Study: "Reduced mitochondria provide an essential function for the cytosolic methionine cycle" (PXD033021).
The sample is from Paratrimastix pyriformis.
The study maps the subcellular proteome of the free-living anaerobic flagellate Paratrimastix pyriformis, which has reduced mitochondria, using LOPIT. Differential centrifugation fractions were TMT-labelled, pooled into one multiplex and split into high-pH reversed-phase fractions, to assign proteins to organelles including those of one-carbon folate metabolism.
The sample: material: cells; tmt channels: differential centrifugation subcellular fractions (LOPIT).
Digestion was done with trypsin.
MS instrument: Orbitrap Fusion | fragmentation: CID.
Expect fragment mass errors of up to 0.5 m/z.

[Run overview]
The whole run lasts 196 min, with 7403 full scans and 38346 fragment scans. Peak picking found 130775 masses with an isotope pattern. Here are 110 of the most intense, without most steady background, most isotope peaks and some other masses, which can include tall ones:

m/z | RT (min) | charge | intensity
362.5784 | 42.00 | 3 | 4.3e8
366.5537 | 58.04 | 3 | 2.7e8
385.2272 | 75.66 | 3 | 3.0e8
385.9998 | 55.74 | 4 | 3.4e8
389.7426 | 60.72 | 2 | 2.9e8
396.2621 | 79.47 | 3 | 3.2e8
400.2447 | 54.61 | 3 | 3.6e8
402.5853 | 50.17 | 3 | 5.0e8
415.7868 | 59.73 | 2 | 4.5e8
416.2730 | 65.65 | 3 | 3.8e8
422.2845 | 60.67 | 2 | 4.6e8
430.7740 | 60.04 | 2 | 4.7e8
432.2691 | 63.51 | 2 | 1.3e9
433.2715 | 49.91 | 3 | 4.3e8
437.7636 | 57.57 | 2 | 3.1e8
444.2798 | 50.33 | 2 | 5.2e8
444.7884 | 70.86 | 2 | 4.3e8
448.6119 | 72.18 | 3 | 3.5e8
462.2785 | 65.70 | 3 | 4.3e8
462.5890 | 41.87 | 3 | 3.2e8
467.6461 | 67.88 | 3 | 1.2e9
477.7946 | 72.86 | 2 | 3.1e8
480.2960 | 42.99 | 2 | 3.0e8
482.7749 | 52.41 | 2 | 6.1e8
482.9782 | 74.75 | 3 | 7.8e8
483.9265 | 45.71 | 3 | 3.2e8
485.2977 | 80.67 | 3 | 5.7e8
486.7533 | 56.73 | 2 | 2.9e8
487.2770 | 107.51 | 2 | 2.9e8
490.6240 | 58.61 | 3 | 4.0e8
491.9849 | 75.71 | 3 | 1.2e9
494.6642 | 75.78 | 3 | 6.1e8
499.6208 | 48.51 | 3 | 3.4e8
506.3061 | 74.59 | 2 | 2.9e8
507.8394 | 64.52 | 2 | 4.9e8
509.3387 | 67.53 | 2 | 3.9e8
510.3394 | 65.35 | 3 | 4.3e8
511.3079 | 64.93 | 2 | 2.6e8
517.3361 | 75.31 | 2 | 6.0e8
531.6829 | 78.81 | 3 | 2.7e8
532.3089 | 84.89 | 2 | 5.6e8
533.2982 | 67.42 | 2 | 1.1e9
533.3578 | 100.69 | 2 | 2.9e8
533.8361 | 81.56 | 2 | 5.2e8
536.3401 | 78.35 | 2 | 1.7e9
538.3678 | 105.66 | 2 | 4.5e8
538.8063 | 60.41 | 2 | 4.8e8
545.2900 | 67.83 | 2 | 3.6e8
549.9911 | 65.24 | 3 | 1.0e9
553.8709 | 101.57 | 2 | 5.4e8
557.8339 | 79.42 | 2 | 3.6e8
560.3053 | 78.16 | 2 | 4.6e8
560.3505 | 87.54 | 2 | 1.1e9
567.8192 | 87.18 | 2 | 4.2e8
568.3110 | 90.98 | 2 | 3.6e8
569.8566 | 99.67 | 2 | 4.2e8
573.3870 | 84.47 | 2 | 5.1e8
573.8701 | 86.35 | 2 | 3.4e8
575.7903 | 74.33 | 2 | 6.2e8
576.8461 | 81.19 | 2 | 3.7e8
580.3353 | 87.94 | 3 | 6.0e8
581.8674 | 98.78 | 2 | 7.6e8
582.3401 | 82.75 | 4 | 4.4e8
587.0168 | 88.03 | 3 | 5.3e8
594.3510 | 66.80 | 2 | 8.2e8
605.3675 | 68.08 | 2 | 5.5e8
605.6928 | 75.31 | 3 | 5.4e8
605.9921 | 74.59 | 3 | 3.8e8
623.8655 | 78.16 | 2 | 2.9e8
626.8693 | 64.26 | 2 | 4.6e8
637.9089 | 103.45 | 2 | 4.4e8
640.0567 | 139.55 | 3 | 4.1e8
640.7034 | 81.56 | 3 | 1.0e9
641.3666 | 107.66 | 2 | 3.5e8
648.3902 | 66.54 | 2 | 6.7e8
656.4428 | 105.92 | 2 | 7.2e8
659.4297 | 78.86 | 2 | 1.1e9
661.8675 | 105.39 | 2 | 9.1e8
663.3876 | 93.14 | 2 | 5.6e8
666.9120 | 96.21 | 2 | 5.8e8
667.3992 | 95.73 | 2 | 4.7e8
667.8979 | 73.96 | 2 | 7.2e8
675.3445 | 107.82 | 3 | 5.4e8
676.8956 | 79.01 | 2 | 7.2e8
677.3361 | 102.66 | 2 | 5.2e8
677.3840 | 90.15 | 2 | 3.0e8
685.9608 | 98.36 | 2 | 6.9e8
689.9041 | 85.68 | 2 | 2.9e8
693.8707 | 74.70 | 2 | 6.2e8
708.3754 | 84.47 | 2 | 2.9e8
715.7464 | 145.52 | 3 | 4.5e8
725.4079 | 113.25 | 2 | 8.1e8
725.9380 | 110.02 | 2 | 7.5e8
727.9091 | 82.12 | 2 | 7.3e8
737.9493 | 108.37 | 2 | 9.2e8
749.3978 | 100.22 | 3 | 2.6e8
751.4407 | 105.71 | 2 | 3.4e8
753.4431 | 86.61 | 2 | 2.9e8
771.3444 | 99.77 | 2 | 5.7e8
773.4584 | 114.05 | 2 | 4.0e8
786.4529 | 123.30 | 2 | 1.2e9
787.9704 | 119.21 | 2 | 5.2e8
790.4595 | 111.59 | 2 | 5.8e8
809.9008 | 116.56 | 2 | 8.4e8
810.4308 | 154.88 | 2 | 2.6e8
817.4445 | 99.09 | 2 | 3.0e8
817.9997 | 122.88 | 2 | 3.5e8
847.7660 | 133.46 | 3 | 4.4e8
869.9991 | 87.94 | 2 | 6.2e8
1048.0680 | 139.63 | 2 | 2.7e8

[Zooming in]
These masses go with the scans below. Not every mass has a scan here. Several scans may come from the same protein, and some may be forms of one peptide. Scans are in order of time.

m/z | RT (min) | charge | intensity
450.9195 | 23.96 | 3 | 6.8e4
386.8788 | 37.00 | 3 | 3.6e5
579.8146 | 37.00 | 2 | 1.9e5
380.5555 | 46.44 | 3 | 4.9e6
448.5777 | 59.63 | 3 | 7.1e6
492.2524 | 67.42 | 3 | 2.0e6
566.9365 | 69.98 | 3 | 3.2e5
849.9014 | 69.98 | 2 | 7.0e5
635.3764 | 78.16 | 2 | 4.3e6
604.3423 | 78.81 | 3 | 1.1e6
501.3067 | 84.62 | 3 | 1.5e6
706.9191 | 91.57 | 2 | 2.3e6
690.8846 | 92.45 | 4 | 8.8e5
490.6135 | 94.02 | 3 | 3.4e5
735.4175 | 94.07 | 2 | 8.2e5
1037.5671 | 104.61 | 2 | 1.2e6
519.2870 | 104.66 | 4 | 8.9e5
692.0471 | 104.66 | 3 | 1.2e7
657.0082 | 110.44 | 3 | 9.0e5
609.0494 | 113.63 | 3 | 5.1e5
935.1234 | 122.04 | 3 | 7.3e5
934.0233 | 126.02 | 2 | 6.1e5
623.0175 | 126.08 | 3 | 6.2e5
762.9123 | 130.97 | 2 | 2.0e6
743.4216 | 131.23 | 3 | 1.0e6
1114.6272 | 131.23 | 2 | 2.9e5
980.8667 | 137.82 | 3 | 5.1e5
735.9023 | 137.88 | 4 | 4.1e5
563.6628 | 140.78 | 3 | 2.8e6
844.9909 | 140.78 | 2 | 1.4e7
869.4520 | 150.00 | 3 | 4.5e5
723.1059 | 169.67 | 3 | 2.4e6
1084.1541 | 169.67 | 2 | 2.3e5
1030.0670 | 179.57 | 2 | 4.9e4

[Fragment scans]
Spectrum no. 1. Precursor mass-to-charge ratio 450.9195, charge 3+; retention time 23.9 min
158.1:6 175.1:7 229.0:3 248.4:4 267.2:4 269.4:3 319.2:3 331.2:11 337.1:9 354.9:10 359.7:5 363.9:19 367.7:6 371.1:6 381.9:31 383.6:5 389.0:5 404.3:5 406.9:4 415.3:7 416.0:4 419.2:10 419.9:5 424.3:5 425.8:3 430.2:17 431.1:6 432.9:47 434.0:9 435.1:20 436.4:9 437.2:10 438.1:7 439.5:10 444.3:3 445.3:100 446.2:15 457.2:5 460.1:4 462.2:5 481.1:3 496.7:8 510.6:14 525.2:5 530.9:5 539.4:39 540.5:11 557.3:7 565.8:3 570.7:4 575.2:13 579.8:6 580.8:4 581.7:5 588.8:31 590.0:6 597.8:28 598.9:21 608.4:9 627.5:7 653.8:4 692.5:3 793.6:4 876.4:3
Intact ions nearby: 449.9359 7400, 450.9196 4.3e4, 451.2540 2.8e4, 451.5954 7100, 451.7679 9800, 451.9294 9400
Ions assigned: y1 at 175.1 | y3 at 331.2 | y4 at 460.1 | y6++ at 363.9 | b2 at 457.2 | b5++ at 381.9 | b7++ at 510.6 | b8++ at 539.4 | b9++ at 588.8 | y6-H2O++ at 354.9 | b4-NH3 at 608.4 | b6-H2O++ at 437.2 | parent-H2O+++ at 445.3
Best match: [+229.1629]-ARPAHEEGVR
Assignment confidence: moderate, 75%

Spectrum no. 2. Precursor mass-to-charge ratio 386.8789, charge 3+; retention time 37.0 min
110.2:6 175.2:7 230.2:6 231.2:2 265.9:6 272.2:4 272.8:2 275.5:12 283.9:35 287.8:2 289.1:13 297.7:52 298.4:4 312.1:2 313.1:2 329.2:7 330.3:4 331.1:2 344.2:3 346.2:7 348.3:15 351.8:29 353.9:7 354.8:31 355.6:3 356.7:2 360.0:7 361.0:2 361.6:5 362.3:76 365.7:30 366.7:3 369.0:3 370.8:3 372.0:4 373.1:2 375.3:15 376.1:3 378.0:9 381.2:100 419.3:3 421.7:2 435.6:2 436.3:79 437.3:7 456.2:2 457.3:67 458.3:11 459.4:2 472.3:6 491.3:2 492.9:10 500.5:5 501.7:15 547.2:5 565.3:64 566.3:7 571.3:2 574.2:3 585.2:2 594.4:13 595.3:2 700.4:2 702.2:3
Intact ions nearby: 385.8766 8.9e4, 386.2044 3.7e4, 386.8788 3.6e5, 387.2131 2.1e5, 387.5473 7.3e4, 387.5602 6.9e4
Ions assigned: y1 at 175.2 | y2 at 289.1 | y3 at 436.3 | y4 at 565.3 | y5++ at 351.8 | b1 at 329.2 | b2 at 457.3 | b3 at 594.4 | b3++ at 297.7 | b4++ at 362.3 | b6++ at 492.9 | parent-H2O+++ at 381.2 | imm(H) at 110.2 | y3 isotope at 437.3 | b2 isotope at 458.3 | b3 isotope at 595.3
Best match: [+229.1629]-VQHEFNR
Assignment confidence: high, 95%

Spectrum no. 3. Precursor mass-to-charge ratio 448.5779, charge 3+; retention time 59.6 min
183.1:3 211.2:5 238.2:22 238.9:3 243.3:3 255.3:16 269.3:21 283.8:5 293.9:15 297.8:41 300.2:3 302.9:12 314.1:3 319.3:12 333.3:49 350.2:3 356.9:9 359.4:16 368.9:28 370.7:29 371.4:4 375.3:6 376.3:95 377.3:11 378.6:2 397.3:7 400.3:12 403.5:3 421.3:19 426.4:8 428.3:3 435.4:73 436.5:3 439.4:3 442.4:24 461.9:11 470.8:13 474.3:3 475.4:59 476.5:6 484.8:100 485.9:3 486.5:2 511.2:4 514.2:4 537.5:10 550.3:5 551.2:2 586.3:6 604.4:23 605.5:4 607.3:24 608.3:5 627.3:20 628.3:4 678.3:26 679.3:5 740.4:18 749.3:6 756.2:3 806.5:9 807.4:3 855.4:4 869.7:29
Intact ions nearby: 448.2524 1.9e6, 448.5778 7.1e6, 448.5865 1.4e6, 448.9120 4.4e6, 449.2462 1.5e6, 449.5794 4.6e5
Ions assigned: y1 at 376.3 | y2 at 475.4 | y2++ at 238.2 | y3 at 604.4 | b3 at 400.3 | b6 at 740.4 | b6++ at 370.7 | b7++ at 435.4 | b8++ at 484.8 | y1-NH3 at 359.4 | b7-H2O++ at 426.4 | y1 isotope at 377.3 | y2 isotope at 476.5 | y3 isotope at 605.5
Best match: [+42.0106]-MEPRSPEVK[+229.1629]
Assignment confidence: very low, 35%

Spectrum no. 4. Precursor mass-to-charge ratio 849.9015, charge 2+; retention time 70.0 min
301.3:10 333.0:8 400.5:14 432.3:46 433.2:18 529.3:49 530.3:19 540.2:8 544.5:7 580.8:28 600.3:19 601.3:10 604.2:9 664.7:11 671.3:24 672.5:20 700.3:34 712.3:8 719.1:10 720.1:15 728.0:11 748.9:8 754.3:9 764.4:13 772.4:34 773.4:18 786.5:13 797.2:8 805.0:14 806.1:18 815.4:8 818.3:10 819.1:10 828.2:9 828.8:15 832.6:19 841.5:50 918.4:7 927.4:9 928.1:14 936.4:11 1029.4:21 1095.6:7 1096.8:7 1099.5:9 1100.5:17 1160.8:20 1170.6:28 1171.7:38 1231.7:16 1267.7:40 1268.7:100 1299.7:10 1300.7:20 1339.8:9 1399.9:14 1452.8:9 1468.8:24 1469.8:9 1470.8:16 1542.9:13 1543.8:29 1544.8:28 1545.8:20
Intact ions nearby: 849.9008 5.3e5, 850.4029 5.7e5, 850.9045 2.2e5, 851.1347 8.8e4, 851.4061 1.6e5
Ions assigned: y4 at 432.3 | y6 at 604.2 | y7 at 764.4 | y8 at 927.4 | y10 at 1099.5 | y11 at 1170.6 | y12 at 1299.7 | b2 at 400.5 | b3 at 529.3 | b4 at 600.3 | b5 at 671.3 | b6 at 772.4 | b8 at 1095.6 | b10 at 1267.7 | b6-H2O at 754.3 | b7-NH3 at 918.4 | y4 isotope at 433.2 | b3 isotope at 530.3 | b4 isotope at 601.3 | b6 isotope at 773.4
Best match: [+229.1629]-GLEAATYC[+57.0215]GDAEGR
Assignment confidence: very high, 99%

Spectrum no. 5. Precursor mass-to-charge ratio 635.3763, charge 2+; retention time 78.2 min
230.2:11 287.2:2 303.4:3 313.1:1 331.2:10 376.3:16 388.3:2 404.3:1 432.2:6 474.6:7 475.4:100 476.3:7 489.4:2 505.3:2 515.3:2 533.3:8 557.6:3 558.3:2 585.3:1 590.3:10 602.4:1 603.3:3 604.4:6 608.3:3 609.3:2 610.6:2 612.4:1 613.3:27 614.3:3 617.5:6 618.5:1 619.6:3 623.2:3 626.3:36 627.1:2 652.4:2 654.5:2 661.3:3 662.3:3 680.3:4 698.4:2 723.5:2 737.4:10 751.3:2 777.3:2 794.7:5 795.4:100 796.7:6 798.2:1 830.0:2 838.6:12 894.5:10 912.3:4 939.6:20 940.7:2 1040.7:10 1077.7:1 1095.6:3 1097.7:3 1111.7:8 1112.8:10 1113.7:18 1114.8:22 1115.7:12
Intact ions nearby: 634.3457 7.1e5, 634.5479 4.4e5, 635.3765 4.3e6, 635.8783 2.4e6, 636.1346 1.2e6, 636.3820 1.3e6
Ions assigned: y1 at 376.3 | y2 at 475.4 | y3 at 590.3 | y4 at 737.4 | y5 at 838.6 | y6 at 939.6 | b1 at 331.2 | b2 at 432.2 | b3 at 533.3 | b4 at 680.3 | b5 at 795.4 | b6 at 894.5 | b3-H2O at 515.3 | b4-H2O at 662.3 | a1 at 303.4 | a2 at 404.3 | a3 at 505.3 | parent-H2O++ at 626.3 | y2 isotope at 476.3 | y6 isotope at 940.7
Best match: [+229.1629]-TTTFDVK[+229.1629]
Assignment confidence: very high, 99%

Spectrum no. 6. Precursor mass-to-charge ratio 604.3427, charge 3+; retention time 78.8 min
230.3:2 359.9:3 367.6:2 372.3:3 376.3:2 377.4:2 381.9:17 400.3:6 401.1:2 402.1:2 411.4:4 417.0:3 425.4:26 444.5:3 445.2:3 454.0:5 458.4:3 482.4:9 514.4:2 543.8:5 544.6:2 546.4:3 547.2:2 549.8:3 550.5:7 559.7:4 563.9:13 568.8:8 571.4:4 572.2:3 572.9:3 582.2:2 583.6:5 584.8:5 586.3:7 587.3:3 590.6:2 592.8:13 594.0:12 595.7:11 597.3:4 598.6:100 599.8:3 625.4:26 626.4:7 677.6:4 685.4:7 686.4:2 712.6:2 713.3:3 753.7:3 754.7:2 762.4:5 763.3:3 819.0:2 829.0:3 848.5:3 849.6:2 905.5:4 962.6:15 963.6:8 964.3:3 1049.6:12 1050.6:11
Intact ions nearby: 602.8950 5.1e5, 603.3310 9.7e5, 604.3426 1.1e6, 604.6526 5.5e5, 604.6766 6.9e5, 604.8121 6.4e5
Ions assigned: y4 at 458.4 | y5 at 586.3 | y6 at 685.4 | y7 at 848.5 | y8 at 905.5 | y9 at 962.6 | y10 at 1049.6 | b2 at 400.3 | b4 at 625.4 | b5++ at 381.9 | b8++ at 482.4 | b9++ at 563.9 | b14++ at 819.0 | a2 at 372.3 | parent-H2O+++ at 598.6 | y5 isotope at 587.3 | b4 isotope at 626.4 | y6 isotope at 686.4
Best match: [+229.1629]-GLPQHSGGYVQAVLR
Assignment confidence: very high, 99%

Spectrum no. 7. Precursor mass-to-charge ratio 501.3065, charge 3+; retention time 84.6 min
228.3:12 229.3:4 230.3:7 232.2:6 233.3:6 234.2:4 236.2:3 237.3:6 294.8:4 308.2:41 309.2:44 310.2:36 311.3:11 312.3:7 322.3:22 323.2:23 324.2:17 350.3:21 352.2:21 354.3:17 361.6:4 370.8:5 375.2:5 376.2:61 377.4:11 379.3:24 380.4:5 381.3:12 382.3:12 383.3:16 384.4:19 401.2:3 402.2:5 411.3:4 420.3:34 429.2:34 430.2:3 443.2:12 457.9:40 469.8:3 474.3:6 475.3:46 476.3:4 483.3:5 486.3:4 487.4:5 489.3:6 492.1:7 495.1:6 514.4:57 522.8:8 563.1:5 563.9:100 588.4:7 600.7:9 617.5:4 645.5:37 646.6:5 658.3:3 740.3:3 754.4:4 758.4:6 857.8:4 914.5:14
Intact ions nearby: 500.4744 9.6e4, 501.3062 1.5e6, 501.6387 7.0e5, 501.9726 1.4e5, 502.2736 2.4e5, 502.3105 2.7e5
Ions assigned: y1 at 376.2 | y2 at 475.3 | y3 at 588.4 | y4 at 645.5 | y4++ at 323.2 | b5 at 758.4 | b6++ at 429.2 | b7 at 914.5 | b7++ at 457.9 | b8++ at 514.4 | b9++ at 563.9 | b6-H2O++ at 420.3 | y1 isotope at 377.4 | y2 isotope at 476.3 | y4 isotope at 646.6
Best match: [+229.1629]-NPESTVGLVK[+229.1629]
Assignment confidence: very high, 98%

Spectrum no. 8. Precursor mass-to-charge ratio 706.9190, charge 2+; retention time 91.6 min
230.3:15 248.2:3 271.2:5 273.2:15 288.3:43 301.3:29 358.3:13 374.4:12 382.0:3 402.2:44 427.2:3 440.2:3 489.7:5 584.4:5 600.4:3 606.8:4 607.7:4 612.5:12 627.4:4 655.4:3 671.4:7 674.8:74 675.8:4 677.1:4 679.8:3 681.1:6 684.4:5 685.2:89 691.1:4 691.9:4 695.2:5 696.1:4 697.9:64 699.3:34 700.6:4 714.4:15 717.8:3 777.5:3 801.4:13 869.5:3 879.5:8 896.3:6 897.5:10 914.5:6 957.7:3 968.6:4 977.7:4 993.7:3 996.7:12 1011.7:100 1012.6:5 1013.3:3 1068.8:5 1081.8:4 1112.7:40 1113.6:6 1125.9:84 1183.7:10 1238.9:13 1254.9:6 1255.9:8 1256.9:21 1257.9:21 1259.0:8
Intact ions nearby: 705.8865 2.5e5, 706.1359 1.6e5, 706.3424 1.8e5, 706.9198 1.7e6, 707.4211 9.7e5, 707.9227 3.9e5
Ions assigned: y2 at 288.3 | y6 at 714.4 | y7 at 801.4 | y8 at 914.5 | y9 at 1011.7 | y10 at 1112.7 | b1 at 301.3 | b2 at 402.2 | b4 at 612.5 | b7 at 897.5 | b8 at 996.7 | b10 at 1238.9 | y2-NH3 at 271.2 | y5-NH3 at 600.4 | b7-H2O at 879.5 | a1 at 273.2 | a2 at 374.4 | a4 at 584.4 | a8 at 968.6 | parent-H2O++ at 697.9 | y9 isotope at 1012.6 | y10 isotope at 1113.6
Best match: [+229.1629]-ATPLSPTVELR
Assignment confidence: very high, 99%

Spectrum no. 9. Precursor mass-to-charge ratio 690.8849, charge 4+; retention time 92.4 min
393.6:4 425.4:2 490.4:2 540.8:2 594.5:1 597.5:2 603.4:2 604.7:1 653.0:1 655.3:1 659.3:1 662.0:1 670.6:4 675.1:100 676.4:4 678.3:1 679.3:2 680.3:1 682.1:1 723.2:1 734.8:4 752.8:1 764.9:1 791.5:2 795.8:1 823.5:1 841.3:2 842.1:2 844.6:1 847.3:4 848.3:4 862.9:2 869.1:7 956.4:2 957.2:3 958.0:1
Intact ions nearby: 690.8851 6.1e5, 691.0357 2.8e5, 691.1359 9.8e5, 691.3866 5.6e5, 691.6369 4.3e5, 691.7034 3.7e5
Ions assigned: y12++ at 956.4 | y13+++ at 676.4 | b3++ at 425.4
Best match: [+229.1629]-M[+15.9949]K[+229.1629]DTETEEEIK[+229.1629]EAFK[+229.1629]
Assignment confidence: high, 90%

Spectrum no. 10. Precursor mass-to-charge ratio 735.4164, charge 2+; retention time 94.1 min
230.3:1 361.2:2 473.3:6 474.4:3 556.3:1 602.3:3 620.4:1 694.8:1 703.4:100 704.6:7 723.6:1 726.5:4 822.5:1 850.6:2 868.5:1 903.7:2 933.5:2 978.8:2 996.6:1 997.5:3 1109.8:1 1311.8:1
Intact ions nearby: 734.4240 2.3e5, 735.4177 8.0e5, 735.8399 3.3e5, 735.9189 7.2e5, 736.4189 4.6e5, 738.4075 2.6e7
Ions assigned: y2 at 473.3 | y3 at 620.4 | b1 at 361.2 | b2 at 474.4 | b4 at 703.4 | b6 at 997.5 | parent-H2O++ at 726.5 | b4 isotope at 704.6
Best match: [+229.1629]-MIQTFM[+15.9949]PK[+229.1629]
Assignment confidence: very high, 99%

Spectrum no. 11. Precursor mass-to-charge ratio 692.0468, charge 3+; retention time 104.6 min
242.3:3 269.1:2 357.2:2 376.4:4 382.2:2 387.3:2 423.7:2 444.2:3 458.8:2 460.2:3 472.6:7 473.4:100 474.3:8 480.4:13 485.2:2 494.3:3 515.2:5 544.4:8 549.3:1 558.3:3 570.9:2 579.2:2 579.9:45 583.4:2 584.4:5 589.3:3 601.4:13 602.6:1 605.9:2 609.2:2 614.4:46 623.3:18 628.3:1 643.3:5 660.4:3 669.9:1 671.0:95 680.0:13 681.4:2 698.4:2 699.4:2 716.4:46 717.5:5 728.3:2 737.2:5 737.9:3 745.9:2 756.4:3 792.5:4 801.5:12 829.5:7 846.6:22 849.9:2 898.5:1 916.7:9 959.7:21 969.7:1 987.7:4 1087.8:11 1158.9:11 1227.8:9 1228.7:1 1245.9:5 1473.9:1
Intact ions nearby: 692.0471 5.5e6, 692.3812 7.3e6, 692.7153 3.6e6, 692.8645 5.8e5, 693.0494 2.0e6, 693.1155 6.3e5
Ions assigned: y1 at 376.4 | y2 at 473.4 | y3 at 601.4 | y4 at 716.4 | y5 at 829.5 | y6 at 916.7 | y7 at 987.7 | y7++ at 494.3 | y8++ at 558.3 | b2 at 460.2 | b3 at 589.3 | b4 at 660.4 | b6 at 846.6 | b7 at 959.7 | b7++ at 480.4 | b8 at 1087.8 | b8++ at 544.4 | b9 at 1158.9 | b9++ at 579.9 | b10 at 1245.9 | b10++ at 623.3 | b12 at 1473.9 | b13++ at 801.5 | b9-H2O++ at 570.9 | b10-H2O at 1227.8 | b13-H2O++ at 792.5 | b10-H2O++ or y9++ at 614.4 | y2 isotope at 474.3 | y3 isotope at 602.6
Best match: [+229.1629]-MVEAGEIQASIDQPK[+229.1629]
Assignment confidence: very high, 99%

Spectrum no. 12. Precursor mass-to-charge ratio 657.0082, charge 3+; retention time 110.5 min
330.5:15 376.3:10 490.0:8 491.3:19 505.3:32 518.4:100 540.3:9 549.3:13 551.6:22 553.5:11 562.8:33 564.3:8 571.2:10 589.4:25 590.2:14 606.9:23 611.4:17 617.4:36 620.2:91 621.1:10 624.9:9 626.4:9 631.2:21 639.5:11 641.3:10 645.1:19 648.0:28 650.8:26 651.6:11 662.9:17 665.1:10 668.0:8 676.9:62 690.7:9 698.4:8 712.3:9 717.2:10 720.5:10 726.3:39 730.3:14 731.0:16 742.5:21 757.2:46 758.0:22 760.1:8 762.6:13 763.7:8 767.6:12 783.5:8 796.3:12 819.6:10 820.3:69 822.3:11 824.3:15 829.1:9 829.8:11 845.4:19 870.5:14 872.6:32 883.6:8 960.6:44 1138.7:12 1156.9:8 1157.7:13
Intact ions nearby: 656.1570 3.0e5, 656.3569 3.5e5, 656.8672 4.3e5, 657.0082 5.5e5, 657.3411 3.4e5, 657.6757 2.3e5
Ions assigned: y4 at 518.4 | y5 at 617.4 | y6 at 730.3 | y7 at 845.4 | y8 at 960.6 | y9++ at 549.3 | y10++ at 606.9 | y14++ at 822.3 | b5 at 757.2 | b6 at 872.6 | b7++ at 505.3 | b8++ at 562.8 | b9++ at 620.2 | b10++ at 676.9 | b11++ at 726.3 | b13++ at 824.3 | b10-H2O++ at 668.0 | b5 isotope at 758.0
Best match: [+229.1629]-PAMVEDHDDLVPVFR
Assignment confidence: very high, 99%

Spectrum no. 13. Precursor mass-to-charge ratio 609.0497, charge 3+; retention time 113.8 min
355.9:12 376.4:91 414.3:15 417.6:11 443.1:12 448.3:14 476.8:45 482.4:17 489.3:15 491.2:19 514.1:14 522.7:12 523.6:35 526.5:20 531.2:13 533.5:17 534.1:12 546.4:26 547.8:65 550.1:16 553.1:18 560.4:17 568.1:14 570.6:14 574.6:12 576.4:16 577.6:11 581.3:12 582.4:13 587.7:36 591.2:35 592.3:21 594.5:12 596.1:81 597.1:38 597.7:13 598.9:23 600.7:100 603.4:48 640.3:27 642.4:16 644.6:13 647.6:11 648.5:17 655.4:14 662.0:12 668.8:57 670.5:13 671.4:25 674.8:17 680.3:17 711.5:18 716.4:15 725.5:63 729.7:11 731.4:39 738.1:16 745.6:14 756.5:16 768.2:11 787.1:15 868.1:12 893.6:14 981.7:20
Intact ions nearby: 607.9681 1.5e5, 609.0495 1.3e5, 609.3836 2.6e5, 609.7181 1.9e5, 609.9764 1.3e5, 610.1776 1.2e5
Ions assigned: y1 at 376.4 | y2 at 489.3 | y3 at 546.4 | y5 at 731.4 | y10++ at 642.4 | b2 at 414.3 | b4 at 655.4 | b7 at 981.7 | b8++ at 547.8 | b11++ at 668.8 | b12++ at 725.5
Best match: [+229.1629]-IAQLPTQIQGGLK[+229.1629]
Assignment confidence: very high, 99%

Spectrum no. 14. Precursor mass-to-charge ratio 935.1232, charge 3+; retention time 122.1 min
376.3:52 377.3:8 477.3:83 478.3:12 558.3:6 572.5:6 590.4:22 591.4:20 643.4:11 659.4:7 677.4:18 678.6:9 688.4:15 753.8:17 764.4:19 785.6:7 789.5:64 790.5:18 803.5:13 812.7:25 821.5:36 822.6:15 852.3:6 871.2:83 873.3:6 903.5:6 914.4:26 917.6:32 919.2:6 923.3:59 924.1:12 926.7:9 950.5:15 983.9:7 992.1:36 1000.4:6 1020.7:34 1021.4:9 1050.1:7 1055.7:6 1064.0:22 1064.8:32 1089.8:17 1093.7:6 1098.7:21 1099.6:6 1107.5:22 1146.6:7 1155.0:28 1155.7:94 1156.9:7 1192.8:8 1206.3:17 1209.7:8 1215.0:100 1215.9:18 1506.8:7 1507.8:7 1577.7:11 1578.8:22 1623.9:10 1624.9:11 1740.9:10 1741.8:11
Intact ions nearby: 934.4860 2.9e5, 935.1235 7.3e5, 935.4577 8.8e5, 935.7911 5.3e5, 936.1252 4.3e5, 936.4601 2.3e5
Ions assigned: y1 at 376.3 | y2 at 477.3 | y3 at 590.4 | y4 at 677.4 | y5 at 764.4 | y6 at 821.5 | y7 at 950.5 | b4 at 558.3 | b8 at 1000.4 | b11++ at 688.4 | b12 at 1506.8 | b12++ at 753.8 | b13 at 1577.7 | b13++ at 789.5 | b14++ at 871.2 | b16++ at 992.1 | b17++ at 1020.7 | b18++ at 1064.0 | b19++ at 1107.5 | b21++ at 1215.0 | y3-H2O at 572.5 | y4-H2O at 659.4 | y6-H2O at 803.5 | y9-NH3 at 1209.7 | b19-H2O++ at 1098.7 | b20-H2O++ at 1155.0 | y1 isotope at 377.3 | y2 isotope at 478.3 | y6 isotope at 822.6 | b12 isotope at 1507.8
Best match: [+229.1629]-EGAAANEQMDEMAYLEGSSLTK[+229.1629]
Assignment confidence: very high, 99%

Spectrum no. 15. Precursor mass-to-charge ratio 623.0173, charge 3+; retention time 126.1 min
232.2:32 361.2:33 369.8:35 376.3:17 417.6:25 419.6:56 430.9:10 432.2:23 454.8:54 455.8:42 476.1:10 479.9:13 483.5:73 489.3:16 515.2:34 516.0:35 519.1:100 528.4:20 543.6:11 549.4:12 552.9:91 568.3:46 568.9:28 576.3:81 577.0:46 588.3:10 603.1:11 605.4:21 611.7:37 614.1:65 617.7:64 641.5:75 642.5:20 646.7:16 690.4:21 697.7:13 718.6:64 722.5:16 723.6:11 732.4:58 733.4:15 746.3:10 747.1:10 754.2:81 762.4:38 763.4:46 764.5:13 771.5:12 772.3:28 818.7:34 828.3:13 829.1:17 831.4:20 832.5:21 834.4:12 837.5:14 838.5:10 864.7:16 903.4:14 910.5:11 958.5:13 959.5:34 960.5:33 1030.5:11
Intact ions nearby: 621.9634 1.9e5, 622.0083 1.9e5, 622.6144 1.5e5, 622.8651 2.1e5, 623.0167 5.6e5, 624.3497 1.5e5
Ions assigned: y2 at 232.2 | y3 at 361.2 | y4 at 432.2 | y6 at 732.4 | y7 at 831.4 | y9 at 959.5 | y10 at 1030.5 | y10++ at 516.0 | y12++ at 614.1 | b4 at 528.4 | b5 at 641.5 | b7 at 837.5 | b8++ at 454.8 | b9++ at 483.5 | b10++ at 519.1 | b11++ at 568.3 | b13++ at 718.6 | b14++ at 754.2 | b15++ at 818.7 | b5 isotope at 642.5 | y6 isotope at 733.4 | b7 isotope at 838.5
Best match: [+229.1629]-AGVALPVAGAVNWAEGR
Assignment confidence: very high, 99%

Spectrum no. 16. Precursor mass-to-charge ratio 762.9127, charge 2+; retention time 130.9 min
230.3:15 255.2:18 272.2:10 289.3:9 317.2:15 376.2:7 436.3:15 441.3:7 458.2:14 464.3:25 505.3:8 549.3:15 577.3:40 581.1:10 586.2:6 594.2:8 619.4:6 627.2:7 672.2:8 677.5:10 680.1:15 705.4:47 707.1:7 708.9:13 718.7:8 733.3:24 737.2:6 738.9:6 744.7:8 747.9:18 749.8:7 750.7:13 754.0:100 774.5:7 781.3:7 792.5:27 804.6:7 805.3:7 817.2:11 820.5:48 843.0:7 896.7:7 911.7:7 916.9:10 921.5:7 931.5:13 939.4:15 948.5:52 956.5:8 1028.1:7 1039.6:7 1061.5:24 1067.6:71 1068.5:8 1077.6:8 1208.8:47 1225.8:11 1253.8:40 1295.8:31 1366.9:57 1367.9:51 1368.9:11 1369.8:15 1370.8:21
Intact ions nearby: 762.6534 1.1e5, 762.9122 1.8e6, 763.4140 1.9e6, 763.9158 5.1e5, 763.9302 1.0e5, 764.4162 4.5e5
Ions assigned: y2 at 272.2 | y3 at 458.2 | y4 at 586.2 | y5 at 733.3 | y6 at 820.5 | y7 at 948.5 | y8 at 1061.5 | y9 at 1208.8 | b1 at 317.2 | b2 at 464.3 | b3 at 577.3 | b4 at 705.4 | b5 at 792.5 | b6 at 939.4 | b7 at 1067.6 | b8 at 1253.8 | y2-NH3 at 255.2 | y3-NH3 at 441.3 | y7-NH3 at 931.5 | b5-H2O at 774.5 | b6-H2O at 921.5 | a1 at 289.3 | a2 at 436.3 | a3 at 549.3 | a4 at 677.5 | a6 at 911.7 | a7 at 1039.6 | parent-H2O++ at 754.0 | b7 isotope at 1068.5
Best match: [+229.1629]-SFLQSFQWPR
Assignment confidence: very high, 99%

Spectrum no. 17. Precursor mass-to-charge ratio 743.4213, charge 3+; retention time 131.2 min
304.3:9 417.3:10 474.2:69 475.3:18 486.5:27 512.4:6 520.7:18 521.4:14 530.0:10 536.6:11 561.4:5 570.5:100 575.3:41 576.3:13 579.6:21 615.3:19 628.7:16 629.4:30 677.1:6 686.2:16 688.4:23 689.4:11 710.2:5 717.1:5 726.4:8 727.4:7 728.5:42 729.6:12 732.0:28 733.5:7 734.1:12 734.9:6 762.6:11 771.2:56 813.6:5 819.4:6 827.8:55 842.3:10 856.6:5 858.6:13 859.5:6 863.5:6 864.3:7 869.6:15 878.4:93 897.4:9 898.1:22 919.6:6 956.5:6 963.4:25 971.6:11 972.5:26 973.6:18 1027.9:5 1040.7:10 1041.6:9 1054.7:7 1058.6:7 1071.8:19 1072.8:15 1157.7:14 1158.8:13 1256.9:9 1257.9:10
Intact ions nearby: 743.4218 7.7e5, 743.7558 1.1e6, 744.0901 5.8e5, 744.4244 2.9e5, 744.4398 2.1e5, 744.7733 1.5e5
Ions assigned: y2 at 304.3 | y4 at 474.2 | y5 at 575.3 | y6 at 688.4 | y8 at 858.6 | y9 at 972.5 | y10++ at 536.6 | y18++ at 956.5 | b4 at 615.3 | b5 at 728.5 | b7 at 971.6 | b8 at 1058.6 | b8++ at 530.0 | b9 at 1157.7 | b9++ at 579.6 | b11++ at 686.2 | b13++ at 771.2 | b14++ at 827.8 | b15++ at 878.4 | b17++ at 963.4 | b18++ at 1027.9 | y10-NH3 at 1054.7 | b9-H2O++ at 570.5 | b11-H2O++ at 677.1 | b12-H2O++ at 733.5 | y3 or a2 at 417.3 | y4 isotope at 475.3 | y5 isotope at 576.3 | y6 isotope at 689.4 | b5 isotope at 729.6 | y8 isotope at 859.5 | y9 isotope at 973.6
Best match: [+229.1629]-SQGIINESVVNLGITGIER
Assignment confidence: very high, 99%

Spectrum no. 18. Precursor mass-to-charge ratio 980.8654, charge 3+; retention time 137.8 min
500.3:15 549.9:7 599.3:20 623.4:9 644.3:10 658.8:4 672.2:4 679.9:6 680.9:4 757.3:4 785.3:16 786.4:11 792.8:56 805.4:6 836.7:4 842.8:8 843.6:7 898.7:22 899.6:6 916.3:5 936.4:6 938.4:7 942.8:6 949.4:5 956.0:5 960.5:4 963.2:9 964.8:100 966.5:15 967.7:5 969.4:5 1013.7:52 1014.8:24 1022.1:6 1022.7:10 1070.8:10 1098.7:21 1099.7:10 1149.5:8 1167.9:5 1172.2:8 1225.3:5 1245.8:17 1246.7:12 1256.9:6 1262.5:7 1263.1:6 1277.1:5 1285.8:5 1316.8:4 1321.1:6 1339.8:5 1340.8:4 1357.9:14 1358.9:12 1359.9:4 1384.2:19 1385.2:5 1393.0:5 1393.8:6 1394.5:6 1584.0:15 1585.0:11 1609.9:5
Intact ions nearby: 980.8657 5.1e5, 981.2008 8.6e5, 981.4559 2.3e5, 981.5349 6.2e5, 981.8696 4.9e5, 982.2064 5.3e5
Ions assigned: y6 at 644.3 | y8 at 1098.7 | y9 at 1245.8 | y9++ at 623.4 | y12 at 1584.0 | y12++ at 792.8 | y14++ at 936.4 | y15++ at 964.8 | y16++ at 1022.1 | y21++ at 1321.1 | b3 at 500.3 | b4 at 599.3 | b5 at 785.3 | b6 at 898.7 | b7 at 1013.7 | b8 at 1070.8 | b9 at 1256.9 | b10 at 1357.9 | b16++ at 1149.5 | b18++ at 1262.5 | b21++ at 1384.2 | b10-H2O at 1339.8 | b6 isotope at 899.6 | b7 isotope at 1014.8 | y8 isotope at 1099.7 | y9 isotope at 1246.7 | y12 isotope at 1585.0
Best match: [+229.1629]-AAQVWLN[+0.9840]GWTPQIFPK[+229.1629]PEAGDR
Assignment confidence: very high, 99%

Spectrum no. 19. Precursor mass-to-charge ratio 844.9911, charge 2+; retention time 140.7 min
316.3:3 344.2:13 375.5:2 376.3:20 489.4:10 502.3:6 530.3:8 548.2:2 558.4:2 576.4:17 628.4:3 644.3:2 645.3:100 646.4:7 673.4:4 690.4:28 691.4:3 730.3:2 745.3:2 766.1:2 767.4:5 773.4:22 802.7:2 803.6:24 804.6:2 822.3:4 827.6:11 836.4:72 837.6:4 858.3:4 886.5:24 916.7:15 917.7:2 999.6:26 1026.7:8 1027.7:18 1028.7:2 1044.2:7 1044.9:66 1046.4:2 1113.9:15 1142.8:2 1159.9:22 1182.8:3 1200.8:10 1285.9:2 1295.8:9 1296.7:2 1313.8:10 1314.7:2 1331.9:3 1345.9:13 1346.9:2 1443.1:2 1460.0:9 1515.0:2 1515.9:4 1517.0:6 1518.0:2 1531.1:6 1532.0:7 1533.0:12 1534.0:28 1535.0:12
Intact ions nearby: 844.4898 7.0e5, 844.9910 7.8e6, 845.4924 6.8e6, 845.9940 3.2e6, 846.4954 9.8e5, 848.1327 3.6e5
Ions assigned: y1 at 376.3 | y2 at 489.4 | y3 at 576.4 | y4 at 690.4 | y5 at 803.6 | y6 at 916.7 | y7 at 1044.9 | y8 at 1159.9 | y9 at 1345.9 | b1 at 344.2 | b2 at 530.3 | b3 at 645.3 | b4 at 773.4 | b5 at 886.5 | b6 at 999.6 | b8 at 1200.8 | b9 at 1313.8 | y7-H2O at 1026.7 | y7-NH3 at 1027.7 | y8-NH3 at 1142.8 | b3-NH3 at 628.4 | b8-H2O at 1182.8 | b9-H2O at 1295.8 | a1 at 316.3 | a2 at 502.3 | a4 at 745.3 | parent-H2O++ at 836.4 | b3 isotope at 646.4 | y4 isotope at 691.4 | y5 isotope at 804.6 | y6 isotope at 917.7 | y7-NH3 isotope at 1028.7 | b9 isotope at 1314.7 | y9 isotope at 1346.9
Best match: [+229.1629]-NWDQLLNSLK[+229.1629]
Assignment confidence: very high, 99%

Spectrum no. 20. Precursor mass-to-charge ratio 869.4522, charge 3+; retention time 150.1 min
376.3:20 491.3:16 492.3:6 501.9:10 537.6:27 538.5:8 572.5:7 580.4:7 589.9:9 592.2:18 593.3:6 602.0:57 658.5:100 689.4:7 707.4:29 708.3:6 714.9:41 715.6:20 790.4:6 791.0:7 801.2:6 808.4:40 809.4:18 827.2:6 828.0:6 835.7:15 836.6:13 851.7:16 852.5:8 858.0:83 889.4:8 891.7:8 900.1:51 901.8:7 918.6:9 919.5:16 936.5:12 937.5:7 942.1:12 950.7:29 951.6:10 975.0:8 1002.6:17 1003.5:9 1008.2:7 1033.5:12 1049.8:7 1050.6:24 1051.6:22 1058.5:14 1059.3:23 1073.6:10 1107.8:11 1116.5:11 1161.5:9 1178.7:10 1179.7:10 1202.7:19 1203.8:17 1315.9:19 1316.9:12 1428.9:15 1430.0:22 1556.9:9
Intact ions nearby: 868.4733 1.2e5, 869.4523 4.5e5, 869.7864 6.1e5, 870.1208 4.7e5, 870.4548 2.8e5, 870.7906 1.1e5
Ions assigned: y1 at 376.3 | y2 at 491.3 | y3 at 592.2 | y4 at 707.4 | y5 at 808.4 | y6 at 936.5 | y7 at 1050.6 | y8 at 1178.7 | y8++ at 589.9 | y17++ at 1107.8 | b5 at 889.4 | b6 at 1002.6 | b6++ at 501.9 | b7 at 1073.6 | b8 at 1202.7 | b8++ at 602.0 | b9 at 1315.9 | b9++ at 658.5 | b10 at 1428.9 | b10++ at 714.9 | b11 at 1556.9 | b13++ at 900.1 | b14++ at 950.7 | b15++ at 1008.2 | b16++ at 1058.5 | b17++ at 1116.5 | y4-H2O at 689.4 | y5-H2O at 790.4 | y6-NH3 at 919.5 | y7-NH3 at 1033.5 | b12-H2O++ at 827.2 | y2 isotope at 492.3 | y3 isotope at 593.3 | y5 isotope at 809.4 | y6 isotope at 937.5 | b6 isotope at 1003.5 | b8 isotope at 1203.8 | b9 isotope at 1316.9
Best match: [+229.1629]-YGEFYLAELIQNQTDTDK[+229.1629]
Assignment confidence: very high, 99%

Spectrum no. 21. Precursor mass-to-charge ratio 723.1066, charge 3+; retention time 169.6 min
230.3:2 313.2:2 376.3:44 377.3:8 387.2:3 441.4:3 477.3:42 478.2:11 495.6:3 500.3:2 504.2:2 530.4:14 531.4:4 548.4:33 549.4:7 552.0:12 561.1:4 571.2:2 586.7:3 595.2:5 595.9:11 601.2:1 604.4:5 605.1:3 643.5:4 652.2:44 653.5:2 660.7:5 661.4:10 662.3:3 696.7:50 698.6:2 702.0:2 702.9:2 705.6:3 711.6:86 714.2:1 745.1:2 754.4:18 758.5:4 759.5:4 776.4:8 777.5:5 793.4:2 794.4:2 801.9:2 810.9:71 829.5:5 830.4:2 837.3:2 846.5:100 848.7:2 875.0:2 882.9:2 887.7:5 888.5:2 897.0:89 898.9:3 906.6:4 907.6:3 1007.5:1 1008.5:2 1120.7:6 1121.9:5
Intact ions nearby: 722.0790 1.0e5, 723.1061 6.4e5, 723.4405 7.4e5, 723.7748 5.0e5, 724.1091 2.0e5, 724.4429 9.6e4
Ions assigned: y1 at 376.3 | y2 at 477.3 | y3 at 548.4 | y4 at 661.4 | y5 at 776.4 | b6 at 906.6 | b8 at 1120.7 | b8++ at 561.1 | b9++ at 604.4 | b11++ at 696.7 | b12++ at 754.4 | b13++ at 810.9 | y3-H2O at 530.4 | y4-H2O at 643.5 | y5-H2O at 758.5 | y6-H2O at 829.5 | b8-H2O++ at 552.0 | b10-H2O++ at 652.2 | y1 isotope at 377.3 | y2 isotope at 478.2 | y3 isotope at 549.4 | y4 isotope at 662.3 | y5 isotope at 777.5 | y6-H2O isotope at 830.4 | b6 isotope at 907.6 | b8 isotope at 1121.9
Best match: [+229.1629]-ITTTFLTLSLADIATK[+229.1629]
Assignment confidence: very high, 99%

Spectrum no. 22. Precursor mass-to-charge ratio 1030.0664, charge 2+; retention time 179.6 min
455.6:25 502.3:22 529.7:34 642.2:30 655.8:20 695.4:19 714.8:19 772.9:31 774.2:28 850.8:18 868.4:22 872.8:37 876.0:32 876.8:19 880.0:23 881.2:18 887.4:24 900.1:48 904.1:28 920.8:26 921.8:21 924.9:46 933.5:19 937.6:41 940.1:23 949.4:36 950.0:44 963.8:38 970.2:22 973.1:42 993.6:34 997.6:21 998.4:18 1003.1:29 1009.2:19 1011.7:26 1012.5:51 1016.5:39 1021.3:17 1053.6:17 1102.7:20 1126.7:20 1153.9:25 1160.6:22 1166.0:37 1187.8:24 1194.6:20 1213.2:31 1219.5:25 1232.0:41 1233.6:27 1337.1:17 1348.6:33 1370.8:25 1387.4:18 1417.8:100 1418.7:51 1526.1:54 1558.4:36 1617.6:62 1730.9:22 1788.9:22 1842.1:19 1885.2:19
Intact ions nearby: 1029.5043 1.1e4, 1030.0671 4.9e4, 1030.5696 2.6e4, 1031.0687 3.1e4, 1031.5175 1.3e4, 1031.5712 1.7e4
Ions assigned: y11 at 1417.8 | y13 at 1617.6 | y14 at 1730.9 | b3 at 529.7 | b11 at 1526.1 | b14 at 1885.2 | b6-H2O at 850.8 | parent-H2O++ at 1021.3 | y11 isotope at 1418.7
Best match: [+229.1629]-VLSLPEMNLWLPFDR
Assignment confidence: low, 50%

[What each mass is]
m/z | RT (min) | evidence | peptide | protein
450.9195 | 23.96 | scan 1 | [+229.1629]-ARPAHEEGVR (uncertain) | Cilia- and flagella-associated protein 61 (A0ABQ8UVQ4), if the peptide is right
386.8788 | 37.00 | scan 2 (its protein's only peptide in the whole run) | [+229.1629]-VQHEFNR | Hepatocellular carcinoma-associated antigen 59-domain-containing protein (A0ABQ8UPV3) (rests on one peptide)
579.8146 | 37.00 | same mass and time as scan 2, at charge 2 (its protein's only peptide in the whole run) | [+229.1629]-VQHEFNR | Hepatocellular carcinoma-associated antigen 59-domain-containing protein (A0ABQ8UPV3) (rests on one peptide)
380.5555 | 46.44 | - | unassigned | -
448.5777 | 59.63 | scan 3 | [+42.0106]-MEPRSPEVK[+229.1629] (only a guess) | 26S proteasome non-ATPase regulatory subunit 4 (A0ABQ8USA9), if the peptide is right
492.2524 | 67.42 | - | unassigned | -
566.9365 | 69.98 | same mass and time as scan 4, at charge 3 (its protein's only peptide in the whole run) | [+229.1629]-GLEAATYC[+57.0215]GDAEGR | Uncharacterized protein (A0ABQ8UKH2) (rests on one peptide)
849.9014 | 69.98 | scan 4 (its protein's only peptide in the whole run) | [+229.1629]-GLEAATYC[+57.0215]GDAEGR | Uncharacterized protein (A0ABQ8UKH2) (rests on one peptide)
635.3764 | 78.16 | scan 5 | [+229.1629]-TTTFDVK[+229.1629] | DNA sliding clamp PCNA (A0ABQ8UAP4)
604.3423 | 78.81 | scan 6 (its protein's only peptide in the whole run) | [+229.1629]-GLPQHSGGYVQAVLR | Hydrogenase-like Nar1 protein (A0ABQ8UGR6) (rests on one peptide)
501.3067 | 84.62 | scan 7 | [+229.1629]-NPESTVGLVK[+229.1629] | 26S proteasome non-ATPase regulatory subunit 4 (A0ABQ8USA9)
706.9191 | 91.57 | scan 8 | [+229.1629]-ATPLSPTVELR | DNA sliding clamp PCNA (A0ABQ8UAP4)
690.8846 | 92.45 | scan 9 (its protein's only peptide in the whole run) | [+229.1629]-M[+15.9949]K[+229.1629]DTETEEEIK[+229.1629]EAFK[+229.1629] | Calmodulin-related protein (A0ABQ8UM40) (rests on one peptide)
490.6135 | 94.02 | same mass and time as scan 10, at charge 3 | [+229.1629]-MIQTFM[+15.9949]PK[+229.1629] | TLC domain-containing protein (A0ABQ8UPS5)
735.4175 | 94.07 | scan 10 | [+229.1629]-MIQTFM[+15.9949]PK[+229.1629] | TLC domain-containing protein (A0ABQ8UPS5)
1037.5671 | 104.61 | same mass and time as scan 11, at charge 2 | [+229.1629]-MVEAGEIQASIDQPK[+229.1629] | COP9 signalosome complex subunit 3 (A0ABQ8ULM5)
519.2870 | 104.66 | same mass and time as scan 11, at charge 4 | [+229.1629]-MVEAGEIQASIDQPK[+229.1629] | COP9 signalosome complex subunit 3 (A0ABQ8ULM5)
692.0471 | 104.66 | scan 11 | [+229.1629]-MVEAGEIQASIDQPK[+229.1629] | COP9 signalosome complex subunit 3 (A0ABQ8ULM5)
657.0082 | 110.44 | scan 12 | [+229.1629]-PAMVEDHDDLVPVFR | Cilia- and flagella-associated protein 61 (A0ABQ8UVQ4)
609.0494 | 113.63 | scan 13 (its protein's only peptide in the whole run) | [+229.1629]-IAQLPTQIQGGLK[+229.1629] | Peptidyl-prolyl cis-trans isomerase (A0ABQ8UTS2) (rests on one peptide)
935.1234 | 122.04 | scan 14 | [+229.1629]-EGAAANEQMDEMAYLEGSSLTK[+229.1629] | START domain-containing protein (A0ABQ8UIT5)
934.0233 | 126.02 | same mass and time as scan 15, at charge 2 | [+229.1629]-AGVALPVAGAVNWAEGR | Cilia- and flagella-associated protein 61 (A0ABQ8UVQ4)
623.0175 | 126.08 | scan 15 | [+229.1629]-AGVALPVAGAVNWAEGR | Cilia- and flagella-associated protein 61 (A0ABQ8UVQ4)
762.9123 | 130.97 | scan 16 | [+229.1629]-SFLQSFQWPR | TLC domain-containing protein (A0ABQ8UPS5)
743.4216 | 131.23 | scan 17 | [+229.1629]-SQGIINESVVNLGITGIER | START domain-containing protein (A0ABQ8UIT5)
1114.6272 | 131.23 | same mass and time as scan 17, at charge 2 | [+229.1629]-SQGIINESVVNLGITGIER | START domain-containing protein (A0ABQ8UIT5)
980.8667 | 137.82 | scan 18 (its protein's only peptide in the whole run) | [+229.1629]-AAQVWLN[+0.9840]GWTPQIFPK[+229.1629]PEAGDR | Arf GTPase activating protein (A0ABQ8UPZ7) (rests on one peptide)
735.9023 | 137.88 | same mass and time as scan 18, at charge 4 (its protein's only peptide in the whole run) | [+229.1629]-AAQVWLN[+0.9840]GWTPQIFPK[+229.1629]PEAGDR | Arf GTPase activating protein (A0ABQ8UPZ7) (rests on one peptide)
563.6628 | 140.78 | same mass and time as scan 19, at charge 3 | [+229.1629]-NWDQLLNSLK[+229.1629] | COP9 signalosome complex subunit 3 (A0ABQ8ULM5)
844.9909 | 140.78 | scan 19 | [+229.1629]-NWDQLLNSLK[+229.1629] | COP9 signalosome complex subunit 3 (A0ABQ8ULM5)
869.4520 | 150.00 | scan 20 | [+229.1629]-YGEFYLAELIQNQTDTDK[+229.1629] | Cilia- and flagella-associated protein 61 (A0ABQ8UVQ4)
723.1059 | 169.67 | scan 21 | [+229.1629]-ITTTFLTLSLADIATK[+229.1629] | COP9 signalosome complex subunit 3 (A0ABQ8ULM5)
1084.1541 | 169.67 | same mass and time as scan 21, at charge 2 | [+229.1629]-ITTTFLTLSLADIATK[+229.1629] | COP9 signalosome complex subunit 3 (A0ABQ8ULM5)
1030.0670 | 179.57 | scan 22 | [+229.1629]-VLSLPEMNLWLPFDR (uncertain) | F-box domain-containing protein (A0ABQ8UVL5), if the peptide is right

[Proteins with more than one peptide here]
- Scans 5 and 8: 2 peptides of DNA sliding clamp PCNA (PAPYR_8412, A0ABQ8UAP4). These scans cover residues 109-115 and 217-227 of its 276 residues.
- Scans 10 and 16: 2 peptides of TLC domain-containing protein (PAPYR_2632, A0ABQ8UPS5). These scans cover residues 6-15 and 257-264 of its 270 residues.
- Scans 11, 19 and 21: 3 peptides of COP9 signalosome complex subunit 3 (PAPYR_5380, A0ABQ8ULM5). These scans cover residues 17-26, 302-317 and 333-347 of its 411 residues.
- Scans 12, 15 and 20: 3 peptides of Cilia- and flagella-associated protein 61 (PAPYR_197, A0ABQ8UVQ4). These scans cover residues 192-206, 216-233 and 760-776 of its 1141 residues. Scan 1 may belong here too.
- Scans 14 and 17: 2 peptides of START domain-containing protein (PAPYR_4934, A0ABQ8UIT5). These scans cover residues 56-96 of its 240 residues.